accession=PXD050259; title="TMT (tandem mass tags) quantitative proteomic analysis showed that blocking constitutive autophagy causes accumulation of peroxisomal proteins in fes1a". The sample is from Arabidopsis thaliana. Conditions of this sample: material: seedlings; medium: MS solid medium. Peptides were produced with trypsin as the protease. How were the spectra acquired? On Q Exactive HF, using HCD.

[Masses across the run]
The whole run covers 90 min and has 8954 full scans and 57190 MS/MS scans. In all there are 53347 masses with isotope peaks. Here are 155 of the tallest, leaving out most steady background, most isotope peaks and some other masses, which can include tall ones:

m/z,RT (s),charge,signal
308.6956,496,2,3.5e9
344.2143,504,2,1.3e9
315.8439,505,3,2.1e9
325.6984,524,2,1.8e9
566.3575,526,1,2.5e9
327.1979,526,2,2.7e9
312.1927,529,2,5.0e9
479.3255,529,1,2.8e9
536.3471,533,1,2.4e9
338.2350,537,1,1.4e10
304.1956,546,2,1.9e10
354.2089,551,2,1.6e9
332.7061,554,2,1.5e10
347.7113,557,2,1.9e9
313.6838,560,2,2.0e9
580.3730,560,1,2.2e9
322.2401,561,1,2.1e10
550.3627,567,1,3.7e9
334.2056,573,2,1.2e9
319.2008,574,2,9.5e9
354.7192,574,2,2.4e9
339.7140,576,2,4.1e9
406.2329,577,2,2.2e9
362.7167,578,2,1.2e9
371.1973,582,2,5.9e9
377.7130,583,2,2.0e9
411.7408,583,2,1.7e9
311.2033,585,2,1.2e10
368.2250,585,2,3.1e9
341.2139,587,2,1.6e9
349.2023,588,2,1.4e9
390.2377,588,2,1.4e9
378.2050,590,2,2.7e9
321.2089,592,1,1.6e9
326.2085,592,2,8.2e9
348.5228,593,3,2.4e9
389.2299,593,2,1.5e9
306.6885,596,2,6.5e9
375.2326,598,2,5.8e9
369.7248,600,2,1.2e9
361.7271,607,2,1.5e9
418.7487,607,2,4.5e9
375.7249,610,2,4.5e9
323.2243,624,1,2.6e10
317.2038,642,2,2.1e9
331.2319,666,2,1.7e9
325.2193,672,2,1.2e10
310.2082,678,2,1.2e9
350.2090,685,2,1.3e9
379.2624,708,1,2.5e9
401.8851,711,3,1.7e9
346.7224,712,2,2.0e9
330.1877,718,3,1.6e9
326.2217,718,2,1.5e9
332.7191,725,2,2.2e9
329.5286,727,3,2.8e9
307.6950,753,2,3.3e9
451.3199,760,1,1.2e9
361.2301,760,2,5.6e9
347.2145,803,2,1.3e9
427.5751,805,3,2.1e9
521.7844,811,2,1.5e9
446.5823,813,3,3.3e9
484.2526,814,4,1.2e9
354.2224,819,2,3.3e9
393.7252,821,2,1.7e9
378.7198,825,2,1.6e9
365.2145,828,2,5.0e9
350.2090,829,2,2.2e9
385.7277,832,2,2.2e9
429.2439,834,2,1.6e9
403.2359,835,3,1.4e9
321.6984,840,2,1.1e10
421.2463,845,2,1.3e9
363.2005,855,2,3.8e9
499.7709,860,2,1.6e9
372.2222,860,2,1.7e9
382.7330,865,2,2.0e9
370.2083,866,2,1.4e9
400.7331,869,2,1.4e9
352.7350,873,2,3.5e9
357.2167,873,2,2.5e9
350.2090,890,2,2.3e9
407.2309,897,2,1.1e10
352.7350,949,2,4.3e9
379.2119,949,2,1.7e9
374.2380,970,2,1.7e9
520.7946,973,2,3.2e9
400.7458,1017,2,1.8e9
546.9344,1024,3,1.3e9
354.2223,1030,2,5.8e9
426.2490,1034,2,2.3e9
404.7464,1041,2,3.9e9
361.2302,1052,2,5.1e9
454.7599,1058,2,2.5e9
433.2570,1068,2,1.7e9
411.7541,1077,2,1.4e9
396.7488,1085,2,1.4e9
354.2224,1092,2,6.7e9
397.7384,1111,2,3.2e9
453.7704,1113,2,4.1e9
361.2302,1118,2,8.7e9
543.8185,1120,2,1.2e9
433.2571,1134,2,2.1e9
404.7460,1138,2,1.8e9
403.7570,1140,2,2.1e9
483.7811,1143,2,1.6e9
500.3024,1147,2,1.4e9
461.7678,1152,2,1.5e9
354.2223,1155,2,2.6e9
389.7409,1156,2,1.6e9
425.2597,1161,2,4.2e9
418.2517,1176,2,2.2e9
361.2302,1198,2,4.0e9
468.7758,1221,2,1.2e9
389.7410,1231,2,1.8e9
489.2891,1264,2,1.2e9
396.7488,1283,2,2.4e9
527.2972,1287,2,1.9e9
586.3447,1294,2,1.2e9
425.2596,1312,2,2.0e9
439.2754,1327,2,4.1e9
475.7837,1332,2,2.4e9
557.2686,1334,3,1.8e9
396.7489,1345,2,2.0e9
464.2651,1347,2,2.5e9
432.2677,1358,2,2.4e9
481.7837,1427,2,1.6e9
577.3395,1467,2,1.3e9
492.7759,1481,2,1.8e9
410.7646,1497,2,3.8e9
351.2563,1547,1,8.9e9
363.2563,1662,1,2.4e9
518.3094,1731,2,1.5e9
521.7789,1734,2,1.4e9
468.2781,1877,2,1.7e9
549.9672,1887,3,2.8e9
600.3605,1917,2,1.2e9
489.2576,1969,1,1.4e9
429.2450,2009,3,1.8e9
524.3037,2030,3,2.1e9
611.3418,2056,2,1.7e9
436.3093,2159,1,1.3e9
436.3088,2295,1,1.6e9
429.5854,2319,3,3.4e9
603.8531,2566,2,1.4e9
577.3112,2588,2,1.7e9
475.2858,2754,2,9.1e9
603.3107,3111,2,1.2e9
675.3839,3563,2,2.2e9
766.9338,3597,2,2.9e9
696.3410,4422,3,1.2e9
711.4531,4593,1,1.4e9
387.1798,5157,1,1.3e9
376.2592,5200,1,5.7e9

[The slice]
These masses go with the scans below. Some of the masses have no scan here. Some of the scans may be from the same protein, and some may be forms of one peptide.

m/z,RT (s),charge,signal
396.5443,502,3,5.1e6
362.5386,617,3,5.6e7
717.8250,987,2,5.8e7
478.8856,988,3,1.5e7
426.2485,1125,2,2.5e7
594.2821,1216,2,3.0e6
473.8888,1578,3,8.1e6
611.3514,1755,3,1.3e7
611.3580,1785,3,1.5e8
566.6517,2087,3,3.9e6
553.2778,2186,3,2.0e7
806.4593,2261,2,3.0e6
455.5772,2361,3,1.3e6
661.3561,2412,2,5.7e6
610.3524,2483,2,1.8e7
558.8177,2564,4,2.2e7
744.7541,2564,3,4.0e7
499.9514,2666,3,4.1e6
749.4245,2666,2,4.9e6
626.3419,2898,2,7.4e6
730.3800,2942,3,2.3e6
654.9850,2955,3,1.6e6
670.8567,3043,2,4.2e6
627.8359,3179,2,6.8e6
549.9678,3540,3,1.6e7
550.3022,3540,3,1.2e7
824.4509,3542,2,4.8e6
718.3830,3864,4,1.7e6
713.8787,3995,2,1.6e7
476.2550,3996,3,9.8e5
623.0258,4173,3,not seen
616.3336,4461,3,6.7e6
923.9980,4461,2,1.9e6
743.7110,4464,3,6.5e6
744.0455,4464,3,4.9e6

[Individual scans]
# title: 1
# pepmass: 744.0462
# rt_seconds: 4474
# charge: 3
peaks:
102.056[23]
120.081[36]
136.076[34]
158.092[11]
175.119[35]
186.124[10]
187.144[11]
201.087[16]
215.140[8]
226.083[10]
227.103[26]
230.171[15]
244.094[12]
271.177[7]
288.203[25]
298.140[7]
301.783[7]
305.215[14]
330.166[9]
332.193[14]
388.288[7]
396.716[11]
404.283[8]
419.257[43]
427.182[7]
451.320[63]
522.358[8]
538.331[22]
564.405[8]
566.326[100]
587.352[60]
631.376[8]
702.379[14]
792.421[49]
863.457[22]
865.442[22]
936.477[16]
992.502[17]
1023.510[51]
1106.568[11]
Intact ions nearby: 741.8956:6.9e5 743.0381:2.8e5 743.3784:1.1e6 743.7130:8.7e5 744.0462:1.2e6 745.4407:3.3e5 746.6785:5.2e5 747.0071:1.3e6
Ion assignments:
b2+	566.326
y5+	587.352
y9+	1023.510
b4+	792.421
b1+	419.257
immonium F	120.081
y1+	175.119
immonium Y	136.076
PE internal	227.103
y2+	288.203
immonium E	102.056
y7+	865.442
a2+	538.331
b5+	863.457
b6+	992.502
y8+	936.477
EA internal	201.087
y6+	702.379
whole tag	305.215
EN internal	244.094
y1-NH3+	158.092
EN-H2O internal	226.083
PEA internal	298.140
PEAE internal	427.182
y2-NH3+	271.177
Assignment: [TMTpro]-NFPEAENVSAYDGLELR isolated at M+2
Conf.: high
Other contenders: none in contention

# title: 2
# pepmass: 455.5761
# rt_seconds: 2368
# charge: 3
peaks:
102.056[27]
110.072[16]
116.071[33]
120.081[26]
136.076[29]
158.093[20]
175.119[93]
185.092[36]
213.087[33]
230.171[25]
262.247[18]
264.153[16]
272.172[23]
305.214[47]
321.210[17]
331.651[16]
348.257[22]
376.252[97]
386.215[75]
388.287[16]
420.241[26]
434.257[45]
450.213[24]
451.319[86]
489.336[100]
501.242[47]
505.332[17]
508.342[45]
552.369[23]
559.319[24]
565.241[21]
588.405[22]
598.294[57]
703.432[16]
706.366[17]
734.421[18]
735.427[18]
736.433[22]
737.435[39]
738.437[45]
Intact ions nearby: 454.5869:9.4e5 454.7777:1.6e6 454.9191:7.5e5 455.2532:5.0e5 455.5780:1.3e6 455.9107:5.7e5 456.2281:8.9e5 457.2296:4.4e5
Ion assignments:
b2+	489.336
b1+	376.252
y1+	175.119
y4-CH4SO+	386.215
y6-CH4SO+	598.294
y5-CH4SO+	501.242
whole tag	305.214
y4+	450.213
a1+	348.257
b3+	588.405
y5+	565.241
y1-NH3+	158.093
b4+	703.432
y6++	331.651
Assignment: [TMTpro]-ALVDPDGAM[Oxidation]R
Conf.: high
Other contenders: none in contention

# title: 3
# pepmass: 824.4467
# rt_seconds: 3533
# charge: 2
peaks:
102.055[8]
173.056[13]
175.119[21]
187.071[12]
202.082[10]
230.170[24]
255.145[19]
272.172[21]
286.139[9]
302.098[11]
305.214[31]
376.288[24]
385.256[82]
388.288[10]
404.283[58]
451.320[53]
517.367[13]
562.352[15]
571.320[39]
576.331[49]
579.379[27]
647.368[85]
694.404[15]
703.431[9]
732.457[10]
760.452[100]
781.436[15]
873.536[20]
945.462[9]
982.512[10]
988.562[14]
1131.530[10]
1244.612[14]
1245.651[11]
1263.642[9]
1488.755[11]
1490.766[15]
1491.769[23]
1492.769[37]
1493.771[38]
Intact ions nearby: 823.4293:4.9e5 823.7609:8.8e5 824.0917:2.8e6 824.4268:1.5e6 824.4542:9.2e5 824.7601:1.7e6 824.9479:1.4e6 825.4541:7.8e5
Ion assignments:
y3+	385.256
b1+	404.283
y5+	571.320
whole tag	305.214
a1+	376.288
y1+	175.119
y2+	272.172
y2-NH3+	255.145
y12+	1244.612
b2+	517.367
DAD internal	302.098
y11+	1131.530
b10+	1263.642
b4+	703.431
y9+	945.462
immonium E	102.055
Assignment: [TMTpro]-VLGEATSDADLPR
Conf.: high
Other contenders: none in contention

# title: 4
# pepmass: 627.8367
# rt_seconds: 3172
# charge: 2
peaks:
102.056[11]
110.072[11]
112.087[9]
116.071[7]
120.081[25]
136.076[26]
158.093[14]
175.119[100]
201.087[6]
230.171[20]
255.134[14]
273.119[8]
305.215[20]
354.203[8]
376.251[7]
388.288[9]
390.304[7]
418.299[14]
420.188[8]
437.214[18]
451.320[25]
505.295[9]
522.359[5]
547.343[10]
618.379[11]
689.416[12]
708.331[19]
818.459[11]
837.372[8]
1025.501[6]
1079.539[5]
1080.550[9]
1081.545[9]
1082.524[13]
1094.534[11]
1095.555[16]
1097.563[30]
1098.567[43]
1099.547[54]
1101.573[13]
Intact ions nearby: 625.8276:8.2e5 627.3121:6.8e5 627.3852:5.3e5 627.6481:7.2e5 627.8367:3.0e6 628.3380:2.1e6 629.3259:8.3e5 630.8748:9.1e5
Ion assignments:
y1+	175.119
immonium F	120.081
whole tag	305.215
y6+	708.331
y3+	437.214
y1-NH3+	158.093
b1+	418.299
b4+	689.416
b5+	818.459
b3+	618.379
immonium E	102.056
b2+	547.343
b7+ isotope	1081.545
b7+	1080.550
immonium R-NH3	112.087
y7+	837.372
y2-NH3+	273.119
y3-NH3+	420.188
a1+	390.304
EA internal	201.087
Assignment: [TMTpro]-IEAAEFDR
Conf.: high
Other contenders: none in contention

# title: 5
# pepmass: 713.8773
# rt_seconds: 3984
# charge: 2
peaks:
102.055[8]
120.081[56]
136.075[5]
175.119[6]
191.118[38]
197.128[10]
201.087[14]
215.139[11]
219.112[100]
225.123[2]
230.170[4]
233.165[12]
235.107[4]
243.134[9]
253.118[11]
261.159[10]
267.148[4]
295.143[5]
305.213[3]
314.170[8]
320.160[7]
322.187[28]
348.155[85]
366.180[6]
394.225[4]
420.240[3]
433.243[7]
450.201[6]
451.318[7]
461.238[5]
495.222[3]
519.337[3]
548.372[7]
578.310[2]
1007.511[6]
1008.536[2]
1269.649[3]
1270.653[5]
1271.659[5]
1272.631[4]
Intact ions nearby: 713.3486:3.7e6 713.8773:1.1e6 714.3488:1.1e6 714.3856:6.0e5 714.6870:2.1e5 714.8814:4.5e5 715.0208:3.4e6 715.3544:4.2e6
Ion assignments:
immonium F	120.081
y2+	322.187
immonium E	102.055
y9+	1007.511
y1+	175.119
whole tag	305.213
b1+	420.240
b3+	578.310
Assignment: [TMTpro]-DGTIGELDFR
Conf.: fairly high
Other contenders: none in contention

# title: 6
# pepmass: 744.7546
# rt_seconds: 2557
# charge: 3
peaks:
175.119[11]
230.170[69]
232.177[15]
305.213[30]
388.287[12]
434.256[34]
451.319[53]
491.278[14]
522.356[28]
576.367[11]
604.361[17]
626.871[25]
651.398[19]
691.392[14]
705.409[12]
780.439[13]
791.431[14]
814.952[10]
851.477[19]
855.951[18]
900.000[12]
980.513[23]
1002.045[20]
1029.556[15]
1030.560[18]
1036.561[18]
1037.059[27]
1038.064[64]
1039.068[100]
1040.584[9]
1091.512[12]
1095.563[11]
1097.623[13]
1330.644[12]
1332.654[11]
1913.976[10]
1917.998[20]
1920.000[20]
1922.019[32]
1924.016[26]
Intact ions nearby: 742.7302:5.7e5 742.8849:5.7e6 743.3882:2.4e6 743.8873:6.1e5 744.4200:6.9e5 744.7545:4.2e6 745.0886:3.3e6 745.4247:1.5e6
Ion assignments:
y1+	451.319
b1+	434.256
whole tag	305.213
y2+	522.356
b6++	626.871
y6+	980.513
y3+	651.398
y5+	851.477
b10++	855.951
b3+	604.361
b7++	691.392
b9++	791.431
b2+	491.278
y4+	780.439
b4+	705.409
y11++	900.000
a3+	576.367
y9++	814.952
Assignment: [TMTpro]-EGITK[TMTpro]DEAEEAK[TMTpro]
Conf.: high
Other contenders: none in contention

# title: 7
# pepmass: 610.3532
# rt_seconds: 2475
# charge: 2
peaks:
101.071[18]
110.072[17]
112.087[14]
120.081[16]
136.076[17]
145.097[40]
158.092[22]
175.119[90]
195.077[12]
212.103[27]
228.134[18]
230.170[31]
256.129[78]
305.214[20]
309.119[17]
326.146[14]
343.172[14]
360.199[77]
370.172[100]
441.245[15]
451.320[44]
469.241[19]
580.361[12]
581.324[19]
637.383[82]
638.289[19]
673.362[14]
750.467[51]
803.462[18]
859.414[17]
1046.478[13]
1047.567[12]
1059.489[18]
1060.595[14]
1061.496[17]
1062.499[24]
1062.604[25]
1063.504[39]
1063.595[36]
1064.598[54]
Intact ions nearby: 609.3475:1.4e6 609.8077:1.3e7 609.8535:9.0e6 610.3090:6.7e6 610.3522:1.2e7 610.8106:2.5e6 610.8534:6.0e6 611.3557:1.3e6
Ion assignments:
y1+	175.119
y1-NH3+	158.092
whole tag	305.214
b5+	803.462
immonium R-NH3	112.087
y6+	673.362
Assignment: [TMTpro]-LENAAIER
Conf.: fairly high
Other contenders: none in contention

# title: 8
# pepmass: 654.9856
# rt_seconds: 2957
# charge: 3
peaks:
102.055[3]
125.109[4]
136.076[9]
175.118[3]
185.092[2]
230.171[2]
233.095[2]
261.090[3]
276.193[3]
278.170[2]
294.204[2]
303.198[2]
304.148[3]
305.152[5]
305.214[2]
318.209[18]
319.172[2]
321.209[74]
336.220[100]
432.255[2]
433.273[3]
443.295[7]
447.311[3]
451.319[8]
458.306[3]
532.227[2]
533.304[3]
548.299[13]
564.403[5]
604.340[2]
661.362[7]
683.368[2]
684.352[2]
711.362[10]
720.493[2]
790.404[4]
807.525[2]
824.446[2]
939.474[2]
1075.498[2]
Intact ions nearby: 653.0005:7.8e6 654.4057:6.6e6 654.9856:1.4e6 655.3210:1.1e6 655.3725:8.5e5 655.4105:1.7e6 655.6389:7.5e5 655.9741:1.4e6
Ion assignments:
b2+	548.299
b3+	711.362
immonium Y	136.076
y7+	661.362
y8+	790.404
y1+	175.118
immonium E	102.055
y5+	533.304
b1+	433.273
b5+	939.474
y3+	319.172
y11-CH4SO+	1075.498
b4+	824.446
whole tag	305.214
a3+	683.368
y6+	604.340
y4+	432.255
Assignment: [TMTpro]-QDYIDSM[Oxidation]EGATLSGR
Conf.: high
Other contenders: none in contention

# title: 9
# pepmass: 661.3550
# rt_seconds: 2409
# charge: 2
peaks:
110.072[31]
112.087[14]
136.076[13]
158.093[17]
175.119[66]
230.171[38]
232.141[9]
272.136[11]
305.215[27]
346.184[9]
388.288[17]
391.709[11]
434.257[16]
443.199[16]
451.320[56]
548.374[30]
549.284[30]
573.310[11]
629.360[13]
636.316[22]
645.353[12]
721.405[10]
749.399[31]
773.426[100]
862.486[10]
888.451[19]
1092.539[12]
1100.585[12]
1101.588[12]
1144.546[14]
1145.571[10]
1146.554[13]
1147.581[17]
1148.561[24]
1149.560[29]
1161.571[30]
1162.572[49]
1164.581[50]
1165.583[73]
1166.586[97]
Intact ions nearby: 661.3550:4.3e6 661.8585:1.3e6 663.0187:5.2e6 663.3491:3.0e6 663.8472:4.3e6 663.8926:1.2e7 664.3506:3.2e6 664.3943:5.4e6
Ion assignments:
y7+	773.426
y1+	175.119
b4+	749.399
b2+	549.284
whole tag	305.215
b3+	636.316
y8+	888.451
b8+	1147.581
y1-NH3+	158.093
b1+	434.257
y4-NH3+	443.199
immonium R-NH3	112.087
y2-NH3+	272.136
y5+	573.310
b5+	862.486
a4+	721.405
y3+	346.184
Assignment: [TMTpro]-EDSILNGNR
Conf.: high
Other contenders: none in contention

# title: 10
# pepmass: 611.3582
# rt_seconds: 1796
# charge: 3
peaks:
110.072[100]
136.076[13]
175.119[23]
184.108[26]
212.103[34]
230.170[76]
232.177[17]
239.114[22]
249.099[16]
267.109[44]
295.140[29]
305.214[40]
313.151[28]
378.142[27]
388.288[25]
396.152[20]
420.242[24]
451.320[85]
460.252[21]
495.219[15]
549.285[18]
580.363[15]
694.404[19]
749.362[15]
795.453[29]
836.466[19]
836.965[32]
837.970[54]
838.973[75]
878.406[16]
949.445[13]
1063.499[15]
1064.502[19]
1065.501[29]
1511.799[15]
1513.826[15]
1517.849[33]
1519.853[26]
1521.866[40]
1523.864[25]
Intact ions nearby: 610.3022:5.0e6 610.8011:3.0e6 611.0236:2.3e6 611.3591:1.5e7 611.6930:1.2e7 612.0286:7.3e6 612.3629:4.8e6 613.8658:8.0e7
Ion assignments:
y1+	451.320
whole tag	305.214
b1+	420.242
b2+	549.285
b5+	878.406
b4+	749.362
b6+	949.445
Assignment: [TMTpro]-DEAEEAK[TMTpro]K[TMTpro]
Conf.: fairly high
Other contenders: none in contention

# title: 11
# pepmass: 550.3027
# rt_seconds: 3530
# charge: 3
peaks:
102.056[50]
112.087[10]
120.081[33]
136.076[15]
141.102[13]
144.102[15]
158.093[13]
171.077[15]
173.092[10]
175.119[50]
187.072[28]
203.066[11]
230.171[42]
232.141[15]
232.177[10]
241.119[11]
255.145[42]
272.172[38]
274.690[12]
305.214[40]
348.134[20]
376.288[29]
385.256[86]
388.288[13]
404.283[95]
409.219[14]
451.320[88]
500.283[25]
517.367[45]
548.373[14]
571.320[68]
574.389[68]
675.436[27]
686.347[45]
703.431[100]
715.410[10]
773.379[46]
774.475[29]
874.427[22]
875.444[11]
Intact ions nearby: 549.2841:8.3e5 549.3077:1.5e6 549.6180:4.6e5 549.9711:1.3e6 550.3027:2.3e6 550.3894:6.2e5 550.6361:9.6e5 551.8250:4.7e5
Ion assignments:
b4+	703.431
b1+	404.283
y3+	385.256
b3+	574.389
y5+	571.320
immonium E	102.056
y1+	175.119
y7+	773.379
y6+	686.347
b2+	517.367
y2-NH3+	255.145
whole tag	305.214
y2+	272.172
a1+	376.288
b5+	774.475
GE internal	187.072
a4+	675.436
y4+	500.283
y8+	874.427
y1-NH3+	158.093
SD internal	203.066
AT internal	173.092
immonium R-NH3	112.087
Assignment: [TMTpro]-VLGEATSDADLPR isolated at M+1
Conf.: high
Other contenders: none in contention

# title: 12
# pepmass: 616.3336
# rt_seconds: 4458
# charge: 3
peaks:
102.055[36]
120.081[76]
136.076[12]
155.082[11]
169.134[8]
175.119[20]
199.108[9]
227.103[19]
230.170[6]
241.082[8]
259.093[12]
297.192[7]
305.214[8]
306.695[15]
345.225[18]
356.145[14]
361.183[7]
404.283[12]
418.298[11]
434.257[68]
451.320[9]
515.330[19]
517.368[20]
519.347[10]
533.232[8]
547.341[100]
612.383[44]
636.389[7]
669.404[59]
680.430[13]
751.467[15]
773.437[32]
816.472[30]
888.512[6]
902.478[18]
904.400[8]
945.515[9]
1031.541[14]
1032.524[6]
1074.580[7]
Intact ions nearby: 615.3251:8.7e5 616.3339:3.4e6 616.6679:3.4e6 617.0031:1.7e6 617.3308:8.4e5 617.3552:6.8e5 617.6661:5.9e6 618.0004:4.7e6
Ion assignments:
b2+	547.341
immonium F	120.081
b1+	434.257
y7+	669.404
y6+	612.383
immonium E	102.055
b4+	773.437
y8+	816.472
y1+	175.119
y5+	515.330
PE internal	227.103
y3+	345.225
b5+	902.478
y6++	306.695
PEE internal	356.145
EE internal	259.093
GP internal	155.082
a2+	519.347
PE-CO internal	199.108
y9+	945.515
whole tag	305.214
EE-H2O internal	241.082
Assignment: [TMTpro]-ELPEEEFGPGIGIR
Conf.: high
Other contenders: none in contention

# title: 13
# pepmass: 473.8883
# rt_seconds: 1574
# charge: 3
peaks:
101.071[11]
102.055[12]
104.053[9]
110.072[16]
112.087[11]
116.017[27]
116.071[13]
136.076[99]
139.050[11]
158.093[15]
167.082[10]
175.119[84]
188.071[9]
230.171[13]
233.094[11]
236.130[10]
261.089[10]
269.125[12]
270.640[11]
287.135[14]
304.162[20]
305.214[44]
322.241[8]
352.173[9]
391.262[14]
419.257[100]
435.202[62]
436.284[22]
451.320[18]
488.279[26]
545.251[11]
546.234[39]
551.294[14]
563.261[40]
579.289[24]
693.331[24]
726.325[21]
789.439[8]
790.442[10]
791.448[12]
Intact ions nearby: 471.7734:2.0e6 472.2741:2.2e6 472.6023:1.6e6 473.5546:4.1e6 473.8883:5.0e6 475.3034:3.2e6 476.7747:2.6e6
Ion assignments:
b1+	419.257
immonium Y	136.076
y1+	175.119
y3+	435.202
whole tag	305.214
y4+	563.261
y4-NH3+	546.234
b3+	693.331
b2+	579.289
y5+	726.325
y2+	304.162
y1-NH3+	158.093
y2-NH3+	287.135
a1+	391.262
a2+	551.294
immonium E	102.055
ME-CO internal	233.094
immonium Q	101.071
immonium R-NH3	112.087
y4-H2O+	545.251
ME internal	261.089
immonium M	104.053
Assignment: [TMTpro]-NC[Carbamidomethyl]NYQMER isolated at M+1
Conf.: high
Other contenders: none in contention

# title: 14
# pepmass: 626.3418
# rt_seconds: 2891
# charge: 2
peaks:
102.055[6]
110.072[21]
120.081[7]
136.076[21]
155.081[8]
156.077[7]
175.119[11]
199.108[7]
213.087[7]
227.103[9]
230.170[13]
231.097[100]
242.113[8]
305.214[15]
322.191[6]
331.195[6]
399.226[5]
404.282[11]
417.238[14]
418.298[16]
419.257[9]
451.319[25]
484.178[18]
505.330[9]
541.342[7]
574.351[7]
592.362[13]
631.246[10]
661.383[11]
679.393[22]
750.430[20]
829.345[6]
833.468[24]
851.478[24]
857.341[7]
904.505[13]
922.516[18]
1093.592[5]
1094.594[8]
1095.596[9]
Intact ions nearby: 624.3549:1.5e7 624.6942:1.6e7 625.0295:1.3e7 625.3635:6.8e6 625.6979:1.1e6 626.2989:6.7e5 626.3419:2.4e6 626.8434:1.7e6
Ion assignments:
y2+	231.097
b6+	851.478
b6-H2O+	833.468
b4+	679.393
b5+	750.430
b7+	922.516
b1+	418.298
whole tag	305.214
b3+	592.362
b7-H2O+	904.505
b4-H2O+	661.383
b2+	505.330
b3-H2O+	574.351
y2-H2O+	213.087
Assignment: [TMTpro]-LSSSATAVPD
Conf.: high
Other contenders: none in contention

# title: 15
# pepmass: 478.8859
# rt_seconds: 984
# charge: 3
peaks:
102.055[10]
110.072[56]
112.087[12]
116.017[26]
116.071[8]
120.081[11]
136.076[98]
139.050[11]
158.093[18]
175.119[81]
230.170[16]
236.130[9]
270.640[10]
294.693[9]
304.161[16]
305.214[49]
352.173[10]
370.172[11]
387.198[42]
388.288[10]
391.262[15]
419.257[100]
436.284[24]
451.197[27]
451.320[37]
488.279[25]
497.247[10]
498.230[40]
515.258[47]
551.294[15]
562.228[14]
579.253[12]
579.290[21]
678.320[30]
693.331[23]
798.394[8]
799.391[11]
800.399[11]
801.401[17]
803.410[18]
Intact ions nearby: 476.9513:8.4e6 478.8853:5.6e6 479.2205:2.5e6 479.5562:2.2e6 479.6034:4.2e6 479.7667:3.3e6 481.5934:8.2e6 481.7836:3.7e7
Ion assignments:
b1+	419.257
immonium Y	136.076
y1+	175.119
whole tag	305.214
y4-CH4SO+	515.258
y3-CH4SO+	387.198
y5-CH4SO+	678.320
y3+	451.197
b3+	693.331
b2+	579.290
y1-NH3+	158.093
y2+	304.161
a1+	391.262
a2+	551.294
y4-NH3+	562.228
immonium R-NH3	112.087
y4+	579.253
immonium E	102.055
Assignment: [TMTpro]-NC[Carbamidomethyl]NYQM[Oxidation]ER
Conf.: high
Other contenders: none in contention

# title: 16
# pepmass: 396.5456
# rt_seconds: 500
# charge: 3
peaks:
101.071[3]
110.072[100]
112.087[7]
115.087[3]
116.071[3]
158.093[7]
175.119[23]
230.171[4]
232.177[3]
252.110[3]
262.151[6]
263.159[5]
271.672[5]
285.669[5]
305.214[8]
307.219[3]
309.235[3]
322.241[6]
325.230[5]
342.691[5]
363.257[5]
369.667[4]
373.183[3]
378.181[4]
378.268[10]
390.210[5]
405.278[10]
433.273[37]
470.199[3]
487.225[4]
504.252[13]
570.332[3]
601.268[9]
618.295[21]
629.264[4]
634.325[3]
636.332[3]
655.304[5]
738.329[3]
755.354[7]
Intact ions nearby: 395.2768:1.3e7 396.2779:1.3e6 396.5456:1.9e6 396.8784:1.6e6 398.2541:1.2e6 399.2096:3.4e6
Ion assignments:
immonium H	110.072
b1+	433.273
y1+	175.119
y5+	618.295
y4+	504.252
a1+	405.278
y5-NH3+	601.268
whole tag	305.214
y6+	755.354
immonium R-NH3	112.087
y1-NH3+	158.093
y2+	262.151
b2++	285.669
b3++	342.691
y3+	390.210
y6-NH3++	369.667
y6++	378.181
y4-NH3+	487.225
y6-NH3+	738.329
HN internal	252.110
immonium Q	101.071
b2+	570.332
y3-NH3+	373.183
Assignment: [TMTpro]-QHNNQSR
Conf.: high
Other contenders: none in contention

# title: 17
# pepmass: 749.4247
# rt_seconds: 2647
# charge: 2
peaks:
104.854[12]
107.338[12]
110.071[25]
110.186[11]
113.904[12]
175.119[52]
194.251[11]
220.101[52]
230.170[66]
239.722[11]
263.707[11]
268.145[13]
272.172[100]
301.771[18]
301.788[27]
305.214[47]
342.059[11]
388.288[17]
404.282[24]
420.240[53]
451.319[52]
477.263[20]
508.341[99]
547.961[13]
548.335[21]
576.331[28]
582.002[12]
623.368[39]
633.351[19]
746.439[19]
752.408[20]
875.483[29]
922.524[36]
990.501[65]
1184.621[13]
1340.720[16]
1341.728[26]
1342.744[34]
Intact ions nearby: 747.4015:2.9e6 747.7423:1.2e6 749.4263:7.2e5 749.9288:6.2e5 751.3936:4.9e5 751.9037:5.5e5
Ion assignments:
y2+	508.341
b7+	990.501
b1+	420.240
y1+	451.319
whole tag	305.214
y3+	623.368
y6+	922.524
b6+	875.483
b3+	576.331
a3+	548.335
b2+	477.263
y4+	752.408
b4+	633.351
b5+	746.439
Assignment: [TMTpro]-DGVGLEN[Deamidated]GK[TMTpro]
Conf.: high
Other contenders: none in contention

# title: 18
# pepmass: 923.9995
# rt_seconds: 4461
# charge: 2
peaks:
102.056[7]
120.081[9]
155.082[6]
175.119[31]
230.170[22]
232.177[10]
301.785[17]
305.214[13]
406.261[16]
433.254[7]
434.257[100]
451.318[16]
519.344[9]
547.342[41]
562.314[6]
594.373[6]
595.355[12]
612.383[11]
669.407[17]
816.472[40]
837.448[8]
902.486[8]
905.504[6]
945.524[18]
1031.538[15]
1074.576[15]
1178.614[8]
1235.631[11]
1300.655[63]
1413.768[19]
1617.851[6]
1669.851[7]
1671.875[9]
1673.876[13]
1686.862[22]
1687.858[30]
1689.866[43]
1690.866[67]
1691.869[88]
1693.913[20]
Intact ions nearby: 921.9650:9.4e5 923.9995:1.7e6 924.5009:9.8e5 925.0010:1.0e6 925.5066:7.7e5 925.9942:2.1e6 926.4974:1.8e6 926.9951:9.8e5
Same neutral mass as scan 12, in a different charge state and at about the same time. The peaks in common include scan 12's b1+, b2+, b5+, y1+, y6+, y7+, y8+ and y9+.
Ion assignments:
b1+	434.257
y12+	1300.655
b2+	547.342
y8+	816.472
y1+	175.119
y9+	945.524
y7+	669.407
a1+	406.261
y10+	1074.576
b6+	1031.538
whole tag	305.214
y6-NH3+	595.355
y6+	612.383
b8+	1235.631
a2+	519.344
immonium F	120.081
b5+	902.486
immonium E	102.056
GP internal	155.082
Assignment: [TMTpro]-ELPEEEFGPGIGIR
Conf.: high
Other contenders: none in contention

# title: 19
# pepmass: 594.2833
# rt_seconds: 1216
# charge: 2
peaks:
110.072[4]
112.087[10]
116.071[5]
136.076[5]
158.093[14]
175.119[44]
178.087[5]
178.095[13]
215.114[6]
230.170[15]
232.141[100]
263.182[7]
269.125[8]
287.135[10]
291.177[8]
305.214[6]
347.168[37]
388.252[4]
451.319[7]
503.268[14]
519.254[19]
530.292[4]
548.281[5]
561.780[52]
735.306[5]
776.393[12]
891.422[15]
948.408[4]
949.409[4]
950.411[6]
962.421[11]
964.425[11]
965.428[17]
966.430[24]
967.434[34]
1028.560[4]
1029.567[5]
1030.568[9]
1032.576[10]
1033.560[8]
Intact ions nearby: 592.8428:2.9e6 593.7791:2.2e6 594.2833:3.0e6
Ion assignments:
y2+	232.141
parent-CH4SO++	561.780
y1+	175.119
y3+	347.168
b5-CH4SO+	891.422
y1-NH3+	158.093
b4-CH4SO+	776.393
immonium R-NH3	112.087
whole tag	305.214
y2-NH3+	215.114
b2-CH4SO+	548.281
y6+	735.306
Assignment: [TMTpro]-M[Oxidation]C[Carbamidomethyl]LDDGR isolated at M+1
Conf.: low
Other contenders: [TMTpro]-M[Oxidation]C[Carbamidomethyl]IDDGR isolated at M+1, low
These differ only by I and L, which have the same mass.

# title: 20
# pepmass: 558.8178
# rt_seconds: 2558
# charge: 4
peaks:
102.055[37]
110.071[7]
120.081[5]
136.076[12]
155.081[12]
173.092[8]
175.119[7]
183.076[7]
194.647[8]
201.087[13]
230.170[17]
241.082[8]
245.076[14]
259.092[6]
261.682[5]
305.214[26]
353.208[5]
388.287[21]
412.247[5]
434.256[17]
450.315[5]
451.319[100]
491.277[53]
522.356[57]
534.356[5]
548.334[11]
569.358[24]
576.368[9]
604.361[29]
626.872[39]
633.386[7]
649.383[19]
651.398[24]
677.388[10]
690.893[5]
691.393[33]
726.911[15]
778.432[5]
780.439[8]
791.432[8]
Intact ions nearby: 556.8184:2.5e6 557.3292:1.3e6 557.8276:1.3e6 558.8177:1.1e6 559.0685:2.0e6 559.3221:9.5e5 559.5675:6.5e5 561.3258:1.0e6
Same neutral mass as scan 6, at another charge and at about the same time. The peaks in common include scan 6's b3+, b6++, b7++, b9++, y1+, y2+, y3+ and y4+.
Ion assignments:
y1+	451.319
y2+	522.356
b2+	491.277
b6++	626.872
immonium E	102.055
b7++	691.393
b3+	604.361
whole tag	305.214
b5++	569.358
y3+	651.398
TK[TMTpro]D internal	649.383
b1+	434.256
b8++	726.911
DE internal	245.076
EA internal	201.087
K[TMTpro]D internal	548.334
a3+	576.368
b9++	791.432
EE-H2O internal	241.082
EA-CO internal	173.092
y4+	780.439
y3-H2O+	633.386
EA-H2O internal	183.076
EE internal	259.092
y2++	261.682
TK[TMTpro] internal	534.356
Assignment: [TMTpro]-EGITK[TMTpro]DEAEEAK[TMTpro]
Conf.: high
Other contenders: none in contention

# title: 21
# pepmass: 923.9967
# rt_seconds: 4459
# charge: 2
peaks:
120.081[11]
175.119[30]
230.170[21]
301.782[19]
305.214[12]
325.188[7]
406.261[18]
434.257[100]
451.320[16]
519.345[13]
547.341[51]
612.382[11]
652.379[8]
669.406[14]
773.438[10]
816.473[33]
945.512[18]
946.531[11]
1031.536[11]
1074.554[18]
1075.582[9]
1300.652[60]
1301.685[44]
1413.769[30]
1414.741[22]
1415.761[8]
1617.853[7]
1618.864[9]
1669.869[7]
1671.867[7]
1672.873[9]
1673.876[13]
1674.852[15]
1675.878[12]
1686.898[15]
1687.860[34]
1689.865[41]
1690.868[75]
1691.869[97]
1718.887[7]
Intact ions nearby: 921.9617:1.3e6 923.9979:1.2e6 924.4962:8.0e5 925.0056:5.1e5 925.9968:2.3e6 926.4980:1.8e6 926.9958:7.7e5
Same neutral mass as scan 12, at another charge and at about the same time. Shared peaks include scan 12's b1+, b2+, b4+, y1+, y6+, y7+, y8+ and y9+.
Ion assignments:
b1+	434.257
y12+	1300.652
b2+	547.341
y8+	816.473
y1+	175.119
y9+	945.512
a1+	406.261
y10+	1074.554
y7+	669.406
a2+	519.345
b13+ isotope	1673.876
whole tag	305.214
y6+	612.382
immonium F	120.081
b4+	773.438
b13+	1672.873
y7-NH3+	652.379
GPGI internal	325.188
Assignment: [TMTpro]-ELPEEEFGPGIGIR
Conf.: high
Other contenders: none in contention

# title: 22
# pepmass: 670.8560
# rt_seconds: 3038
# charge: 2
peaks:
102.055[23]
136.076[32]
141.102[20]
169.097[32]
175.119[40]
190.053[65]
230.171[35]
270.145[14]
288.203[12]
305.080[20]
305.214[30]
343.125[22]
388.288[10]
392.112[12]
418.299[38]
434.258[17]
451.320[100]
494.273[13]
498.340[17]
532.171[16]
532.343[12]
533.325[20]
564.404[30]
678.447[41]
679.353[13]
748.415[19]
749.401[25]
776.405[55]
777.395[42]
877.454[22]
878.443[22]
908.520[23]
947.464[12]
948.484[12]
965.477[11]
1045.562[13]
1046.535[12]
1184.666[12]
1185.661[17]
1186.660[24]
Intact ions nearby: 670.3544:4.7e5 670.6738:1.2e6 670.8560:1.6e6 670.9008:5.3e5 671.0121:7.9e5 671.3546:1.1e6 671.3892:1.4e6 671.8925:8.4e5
Ion assignments:
y1+	451.320
b1+	190.053
y3+	678.447
y2+	564.404
whole tag	305.214
b2+	305.080
b5-H2O+	532.171
b3+	392.112
Assignment: [Acetyl]-M[Oxidation]DSGTINIK[TMTpro]
Conf.: high
Other contenders: none in contention

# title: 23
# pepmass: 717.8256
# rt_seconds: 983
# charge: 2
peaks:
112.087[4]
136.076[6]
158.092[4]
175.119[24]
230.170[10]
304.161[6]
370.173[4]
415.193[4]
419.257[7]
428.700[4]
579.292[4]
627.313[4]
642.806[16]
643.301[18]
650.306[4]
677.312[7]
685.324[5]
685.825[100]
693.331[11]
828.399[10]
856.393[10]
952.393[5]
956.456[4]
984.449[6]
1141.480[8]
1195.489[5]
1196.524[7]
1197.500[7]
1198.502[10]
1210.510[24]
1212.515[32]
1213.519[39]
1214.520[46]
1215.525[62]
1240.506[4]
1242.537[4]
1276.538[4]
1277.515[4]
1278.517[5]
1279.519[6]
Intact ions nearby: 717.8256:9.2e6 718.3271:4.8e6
The same neutral mass as scan 15, in a different charge state and at about the same time. Shared peaks include scan 15's b1+, b2+, b3+, y1+ and y2+.
Ion assignments:
parent-CH4SO++	685.825
y1+	175.119
b3+	693.331
b4+	856.393
a4+	828.399
b1+	419.257
b7-CH4SO+	1196.524
b5+	984.449
immonium Y	136.076
y2+	304.161
y7-CH4SO+	952.393
a5+	956.456
immonium R-NH3	112.087
b2+	579.292
y1-NH3+	158.092
Assignment: [TMTpro]-NC[Carbamidomethyl]NYQM[Oxidation]ER
Conf.: high
Other contenders: none in contention

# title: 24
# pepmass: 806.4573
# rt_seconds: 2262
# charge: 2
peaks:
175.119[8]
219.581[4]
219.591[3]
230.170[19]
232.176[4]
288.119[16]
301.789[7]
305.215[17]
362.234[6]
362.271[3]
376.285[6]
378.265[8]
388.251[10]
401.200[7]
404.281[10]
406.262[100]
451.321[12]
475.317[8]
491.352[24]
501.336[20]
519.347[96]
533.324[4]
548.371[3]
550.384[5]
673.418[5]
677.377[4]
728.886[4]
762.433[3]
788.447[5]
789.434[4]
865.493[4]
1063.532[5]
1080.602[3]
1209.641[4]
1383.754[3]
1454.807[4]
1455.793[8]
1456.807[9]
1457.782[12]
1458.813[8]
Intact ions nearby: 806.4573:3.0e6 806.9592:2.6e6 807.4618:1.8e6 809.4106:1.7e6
Ion assignments: none
Assignment: no reliable match

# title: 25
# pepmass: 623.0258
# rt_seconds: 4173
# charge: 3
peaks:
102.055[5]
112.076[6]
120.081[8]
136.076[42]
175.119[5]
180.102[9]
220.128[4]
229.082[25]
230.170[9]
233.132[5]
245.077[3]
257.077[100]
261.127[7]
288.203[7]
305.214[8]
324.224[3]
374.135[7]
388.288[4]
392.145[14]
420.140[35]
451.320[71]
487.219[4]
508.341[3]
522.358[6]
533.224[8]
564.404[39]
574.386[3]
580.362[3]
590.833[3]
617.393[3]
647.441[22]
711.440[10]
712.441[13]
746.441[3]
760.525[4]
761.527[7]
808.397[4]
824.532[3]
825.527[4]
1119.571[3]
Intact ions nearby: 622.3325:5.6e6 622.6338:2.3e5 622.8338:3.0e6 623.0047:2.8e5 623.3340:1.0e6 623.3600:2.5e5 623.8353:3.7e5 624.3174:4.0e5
Ion assignments:
y1+	451.320
whole tag	305.214
y2+	522.358
immonium E	102.055
b4+	746.441
b3+	617.393
Assignment: [TMTpro]-AQLEEDELLAK[TMTpro]
Conf.: high
Other contenders: none in contention

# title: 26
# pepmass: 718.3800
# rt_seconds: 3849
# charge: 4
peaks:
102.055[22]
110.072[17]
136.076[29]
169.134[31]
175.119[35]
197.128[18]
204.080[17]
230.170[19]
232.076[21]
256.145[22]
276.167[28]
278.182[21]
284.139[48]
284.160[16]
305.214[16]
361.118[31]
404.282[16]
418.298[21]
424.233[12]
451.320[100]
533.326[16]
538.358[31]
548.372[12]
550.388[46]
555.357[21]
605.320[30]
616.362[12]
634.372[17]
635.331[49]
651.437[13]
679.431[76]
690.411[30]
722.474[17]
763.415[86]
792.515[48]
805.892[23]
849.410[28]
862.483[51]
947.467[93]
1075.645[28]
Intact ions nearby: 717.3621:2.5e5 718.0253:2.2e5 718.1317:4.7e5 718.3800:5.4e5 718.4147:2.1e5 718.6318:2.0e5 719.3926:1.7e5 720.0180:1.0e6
Ion assignments:
y16++	947.467
b4+	763.415
b5+	862.483
y10++	635.331
y1+	175.119
y14++	849.410
y13++	805.892
immonium E	102.055
b3+	634.372
b1+	404.282
PVS internal	284.160
b2+	533.326
whole tag	305.214
b3-H2O+	616.362
Assignment: [TMTpro]-VETEVIPVSPEDVPNREEQLER isolated at M+2
Conf.: fairly high
Other contenders: none in contention

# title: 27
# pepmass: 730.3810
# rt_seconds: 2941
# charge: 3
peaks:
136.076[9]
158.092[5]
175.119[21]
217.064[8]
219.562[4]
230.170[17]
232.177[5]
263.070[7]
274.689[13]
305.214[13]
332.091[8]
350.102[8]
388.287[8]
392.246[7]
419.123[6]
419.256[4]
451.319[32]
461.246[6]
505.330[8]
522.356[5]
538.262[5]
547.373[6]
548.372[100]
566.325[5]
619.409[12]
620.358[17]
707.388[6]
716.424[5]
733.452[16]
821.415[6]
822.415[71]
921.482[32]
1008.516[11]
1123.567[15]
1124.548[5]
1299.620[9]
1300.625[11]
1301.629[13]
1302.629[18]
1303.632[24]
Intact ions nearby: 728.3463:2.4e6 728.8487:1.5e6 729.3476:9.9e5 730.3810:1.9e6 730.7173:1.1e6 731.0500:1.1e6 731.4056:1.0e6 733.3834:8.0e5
Ion assignments:
y2+	548.372
b5+	822.415
y1+	451.319
b6+	921.482
b3+	620.358
y4+	733.452
whole tag	305.214
y2++	274.689
y3+	619.409
b7+	1008.516
SDM[Oxidation] internal	350.102
b2+	505.330
SDM[Oxidation]-H2O internal	332.091
DM[Oxidation] internal	263.070
b1+	392.246
b4+	707.388
y4-NH3+	716.424
Assignment: [TMTpro]-SLDSDVSDM[Oxidation]SVNAPK[TMTpro]
Conf.: high
Other contenders: none in contention

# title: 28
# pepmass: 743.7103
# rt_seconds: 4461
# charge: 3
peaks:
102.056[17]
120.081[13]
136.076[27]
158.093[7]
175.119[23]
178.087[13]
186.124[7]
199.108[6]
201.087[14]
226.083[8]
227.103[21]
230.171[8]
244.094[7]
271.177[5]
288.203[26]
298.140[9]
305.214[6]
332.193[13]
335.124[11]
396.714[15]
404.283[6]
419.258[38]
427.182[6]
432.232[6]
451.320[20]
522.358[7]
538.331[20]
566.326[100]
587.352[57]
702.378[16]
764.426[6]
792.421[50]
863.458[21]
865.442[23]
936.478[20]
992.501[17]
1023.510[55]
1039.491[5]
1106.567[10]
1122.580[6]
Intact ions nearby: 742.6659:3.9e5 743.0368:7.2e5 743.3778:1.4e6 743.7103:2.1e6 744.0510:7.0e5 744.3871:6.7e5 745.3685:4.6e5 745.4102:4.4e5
Ion assignments:
b2+	566.326
y5+	587.352
y9+	1023.510
b4+	792.421
b1+	419.258
immonium Y	136.076
y2+	288.203
y7+	865.442
y1+	175.119
b5+	863.458
PE internal	227.103
y8+	936.478
a2+	538.331
b6+	992.501
immonium E	102.056
y6+	702.378
EA internal	201.087
immonium F	120.081
PEA internal	298.140
EN-H2O internal	226.083
y1-NH3+	158.093
EN internal	244.094
whole tag	305.214
PE-CO internal	199.108
a4+	764.426
y10+	1122.580
PEAE internal	427.182
y2-NH3+	271.177
Assignment: [TMTpro]-NFPEAENVSAYDGLELR isolated at M+1
Conf.: high
Other contenders: none in contention

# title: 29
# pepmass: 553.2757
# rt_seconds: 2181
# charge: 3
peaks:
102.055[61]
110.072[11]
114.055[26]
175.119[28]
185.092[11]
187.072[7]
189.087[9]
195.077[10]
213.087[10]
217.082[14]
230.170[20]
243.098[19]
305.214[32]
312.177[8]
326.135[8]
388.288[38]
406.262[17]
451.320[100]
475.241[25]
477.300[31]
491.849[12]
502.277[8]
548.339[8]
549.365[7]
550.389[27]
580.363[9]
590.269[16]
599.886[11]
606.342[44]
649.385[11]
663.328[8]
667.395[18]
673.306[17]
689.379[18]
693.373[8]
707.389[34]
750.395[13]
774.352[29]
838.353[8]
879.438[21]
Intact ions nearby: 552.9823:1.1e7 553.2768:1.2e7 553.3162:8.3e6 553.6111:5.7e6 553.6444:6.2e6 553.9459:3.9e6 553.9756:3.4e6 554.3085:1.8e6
Ion assignments:
immonium E	102.055
b3+	606.342
b4+	707.389
whole tag	305.214
b2+	477.300
y6-CH4SO+	774.352
y1+	175.119
y3+	475.241
b4-H2O+	689.379
b1+	406.262
y5-CH4SO+	673.306
y4+	590.269
immonium H	110.072
y6+	838.353
y2+	312.177
Assignment: [TMTpro]-TAETLTM[Oxidation]DYHR
Conf.: high
Other contenders: none in contention

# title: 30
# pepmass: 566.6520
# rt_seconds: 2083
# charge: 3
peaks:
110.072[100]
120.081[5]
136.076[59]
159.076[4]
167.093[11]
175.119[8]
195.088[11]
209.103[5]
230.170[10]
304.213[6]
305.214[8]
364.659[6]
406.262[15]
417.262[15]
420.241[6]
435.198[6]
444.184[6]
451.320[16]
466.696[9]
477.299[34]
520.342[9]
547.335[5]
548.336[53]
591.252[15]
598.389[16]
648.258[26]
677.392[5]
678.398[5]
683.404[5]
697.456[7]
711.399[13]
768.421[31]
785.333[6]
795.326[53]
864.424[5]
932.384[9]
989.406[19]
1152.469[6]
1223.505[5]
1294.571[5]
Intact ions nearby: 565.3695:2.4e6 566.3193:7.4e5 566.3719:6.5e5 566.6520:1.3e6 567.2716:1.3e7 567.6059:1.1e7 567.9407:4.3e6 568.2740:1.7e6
Ion assignments: none
Assignment: unidentified

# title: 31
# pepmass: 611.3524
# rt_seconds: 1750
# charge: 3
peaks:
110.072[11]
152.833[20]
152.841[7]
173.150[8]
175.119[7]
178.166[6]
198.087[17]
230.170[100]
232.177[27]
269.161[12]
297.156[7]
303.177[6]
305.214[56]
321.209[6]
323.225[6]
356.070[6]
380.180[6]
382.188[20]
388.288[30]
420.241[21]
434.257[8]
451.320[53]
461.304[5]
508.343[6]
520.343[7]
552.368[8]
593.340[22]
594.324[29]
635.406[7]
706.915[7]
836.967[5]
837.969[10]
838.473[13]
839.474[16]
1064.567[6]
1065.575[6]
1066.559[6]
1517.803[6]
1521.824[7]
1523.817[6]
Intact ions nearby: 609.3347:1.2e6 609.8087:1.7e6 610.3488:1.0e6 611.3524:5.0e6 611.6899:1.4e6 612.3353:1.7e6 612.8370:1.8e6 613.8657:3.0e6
Ion assignments:
whole tag	305.214
y1+	451.320
b1+	420.241
y7++	706.915
Assignment: [TMTpro]-DEAEEAK[TMTpro]K[TMTpro]
Conf.: medium
Other contenders: none in contention

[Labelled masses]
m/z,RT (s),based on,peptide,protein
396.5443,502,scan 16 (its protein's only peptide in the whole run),[TMTpro]-QHNNQSR,Uncharacterized protein At5g60170 (Q0WQI8) (rests on one peptide)
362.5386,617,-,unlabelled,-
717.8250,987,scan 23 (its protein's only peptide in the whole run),[TMTpro]-NC[Carbamidomethyl]NYQM[Oxidation]ER,RPSaA (or a close relative) (rests on one peptide)
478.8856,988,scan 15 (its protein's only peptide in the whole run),[TMTpro]-NC[Carbamidomethyl]NYQM[Oxidation]ER,RPSaA (or a close relative) (rests on one peptide)
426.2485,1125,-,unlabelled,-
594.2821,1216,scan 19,[TMTpro]-M[Oxidation]C[Carbamidomethyl]LDDGR isolated at M+1 (I or L uncertain),UXS4 (or a close relative)
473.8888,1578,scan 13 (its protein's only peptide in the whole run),[TMTpro]-NC[Carbamidomethyl]NYQMER isolated at M+1,RPSaA (or a close relative) (rests on one peptide)
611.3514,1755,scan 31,[TMTpro]-DEAEEAK[TMTpro]K[TMTpro] (uncertain),"RPL12A (or a close relative), if the peptide is right"
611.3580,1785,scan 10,[TMTpro]-DEAEEAK[TMTpro]K[TMTpro],RPL12A (or a close relative)
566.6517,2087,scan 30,unlabelled,-
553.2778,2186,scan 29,[TMTpro]-TAETLTM[Oxidation]DYHR,UXS4 (or a close relative)
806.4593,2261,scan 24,unlabelled,-
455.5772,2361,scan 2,[TMTpro]-ALVDPDGAM[Oxidation]R,ZDS1
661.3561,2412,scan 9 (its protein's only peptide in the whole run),[TMTpro]-EDSILNGNR,RICE2 (rests on one peptide)
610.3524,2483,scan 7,[TMTpro]-LENAAIER,GAUT1
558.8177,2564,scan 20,[TMTpro]-EGITK[TMTpro]DEAEEAK[TMTpro],RPL12A (or a close relative)
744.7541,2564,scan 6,[TMTpro]-EGITK[TMTpro]DEAEEAK[TMTpro],RPL12A (or a close relative)
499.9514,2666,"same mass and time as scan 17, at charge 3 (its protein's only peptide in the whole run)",[TMTpro]-DGVGLEN[Deamidated]GK[TMTpro],NAD(P)-binding Rossmann-fold superfamily protein (F4JRN8) (rests on one peptide)
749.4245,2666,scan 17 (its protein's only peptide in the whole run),[TMTpro]-DGVGLEN[Deamidated]GK[TMTpro],NAD(P)-binding Rossmann-fold superfamily protein (F4JRN8) (rests on one peptide)
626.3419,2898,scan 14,[TMTpro]-LSSSATAVPD,ZDS1
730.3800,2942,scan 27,[TMTpro]-SLDSDVSDM[Oxidation]SVNAPK[TMTpro],ZDS1
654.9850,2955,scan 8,[TMTpro]-QDYIDSM[Oxidation]EGATLSGR,ZDS1
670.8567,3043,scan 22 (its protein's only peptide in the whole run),[Acetyl]-M[Oxidation]DSGTINIK[TMTpro],SRP19 (rests on one peptide)
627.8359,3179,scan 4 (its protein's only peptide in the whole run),[TMTpro]-IEAAEFDR,Sucrase/ferredoxin-like family protein (A0A5S9XW38) (rests on one peptide)
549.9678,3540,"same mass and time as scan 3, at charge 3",[TMTpro]-VLGEATSDADLPR,GAUT1
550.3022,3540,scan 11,[TMTpro]-VLGEATSDADLPR isolated at M+1,GAUT1
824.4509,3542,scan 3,[TMTpro]-VLGEATSDADLPR,GAUT1
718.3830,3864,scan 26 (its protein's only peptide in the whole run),[TMTpro]-VETEVIPVSPEDVPNREEQLER isolated at M+2,PKP2 (rests on one peptide)
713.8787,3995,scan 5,[TMTpro]-DGTIGELDFR,ZDS1
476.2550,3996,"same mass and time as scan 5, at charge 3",[TMTpro]-DGTIGELDFR,ZDS1
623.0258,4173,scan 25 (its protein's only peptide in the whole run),[TMTpro]-AQLEEDELLAK[TMTpro],DAR1 (rests on one peptide)
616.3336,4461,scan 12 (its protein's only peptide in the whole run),[TMTpro]-ELPEEEFGPGIGIR,XEG113 (rests on one peptide)
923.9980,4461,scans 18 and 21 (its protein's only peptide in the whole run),[TMTpro]-ELPEEEFGPGIGIR,XEG113 (rests on one peptide)
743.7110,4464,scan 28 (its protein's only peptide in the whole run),[TMTpro]-NFPEAENVSAYDGLELR isolated at M+1,NAD(P)-binding Rossmann-fold superfamily protein (F4JRN8) (rests on one peptide)
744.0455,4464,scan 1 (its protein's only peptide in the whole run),[TMTpro]-NFPEAENVSAYDGLELR isolated at M+2,NAD(P)-binding Rossmann-fold superfamily protein (F4JRN8) (rests on one peptide)

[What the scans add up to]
- Scans 1, 17 and 28: 2 peptides of NAD(P)-binding Rossmann-fold superfamily protein (At4g18810, F4JRN8). These scans cover residues 245-253 and 319-335 of its 627 residues.
- Scans 2, 5, 8, 14 and 27: 5 peptides of Zeta-carotene desaturase, chloroplastic/chromoplastic (ZDS1, Q38893). These scans cover residues 28-42, 146-155, 194-203, 510-524 and 544-553 of its 558 residues.
- Scans 3, 7 and 11: 2 peptides of Polygalacturonate 4-alpha-galacturonosyltransferase (GAUT1, Q9LE59). These scans cover residues 183-190 and 257-269 of its 673 residues.
- Scans 6, 10 and 20: 2 peptides of Large ribosomal subunit protein bL12cz (RPL12A, P36210). These scans cover residues 167-179 of its 191 residues. Each could also come from a close relative. Scan 31 may belong here too.
- Scans 19 and 29: 2 peptides of UDP-glucuronic acid decarboxylase 4 (UXS4, Q8S8T4). These scans cover residues 269-279 and 298-304 of its 443 residues. Each could also come from a close relative.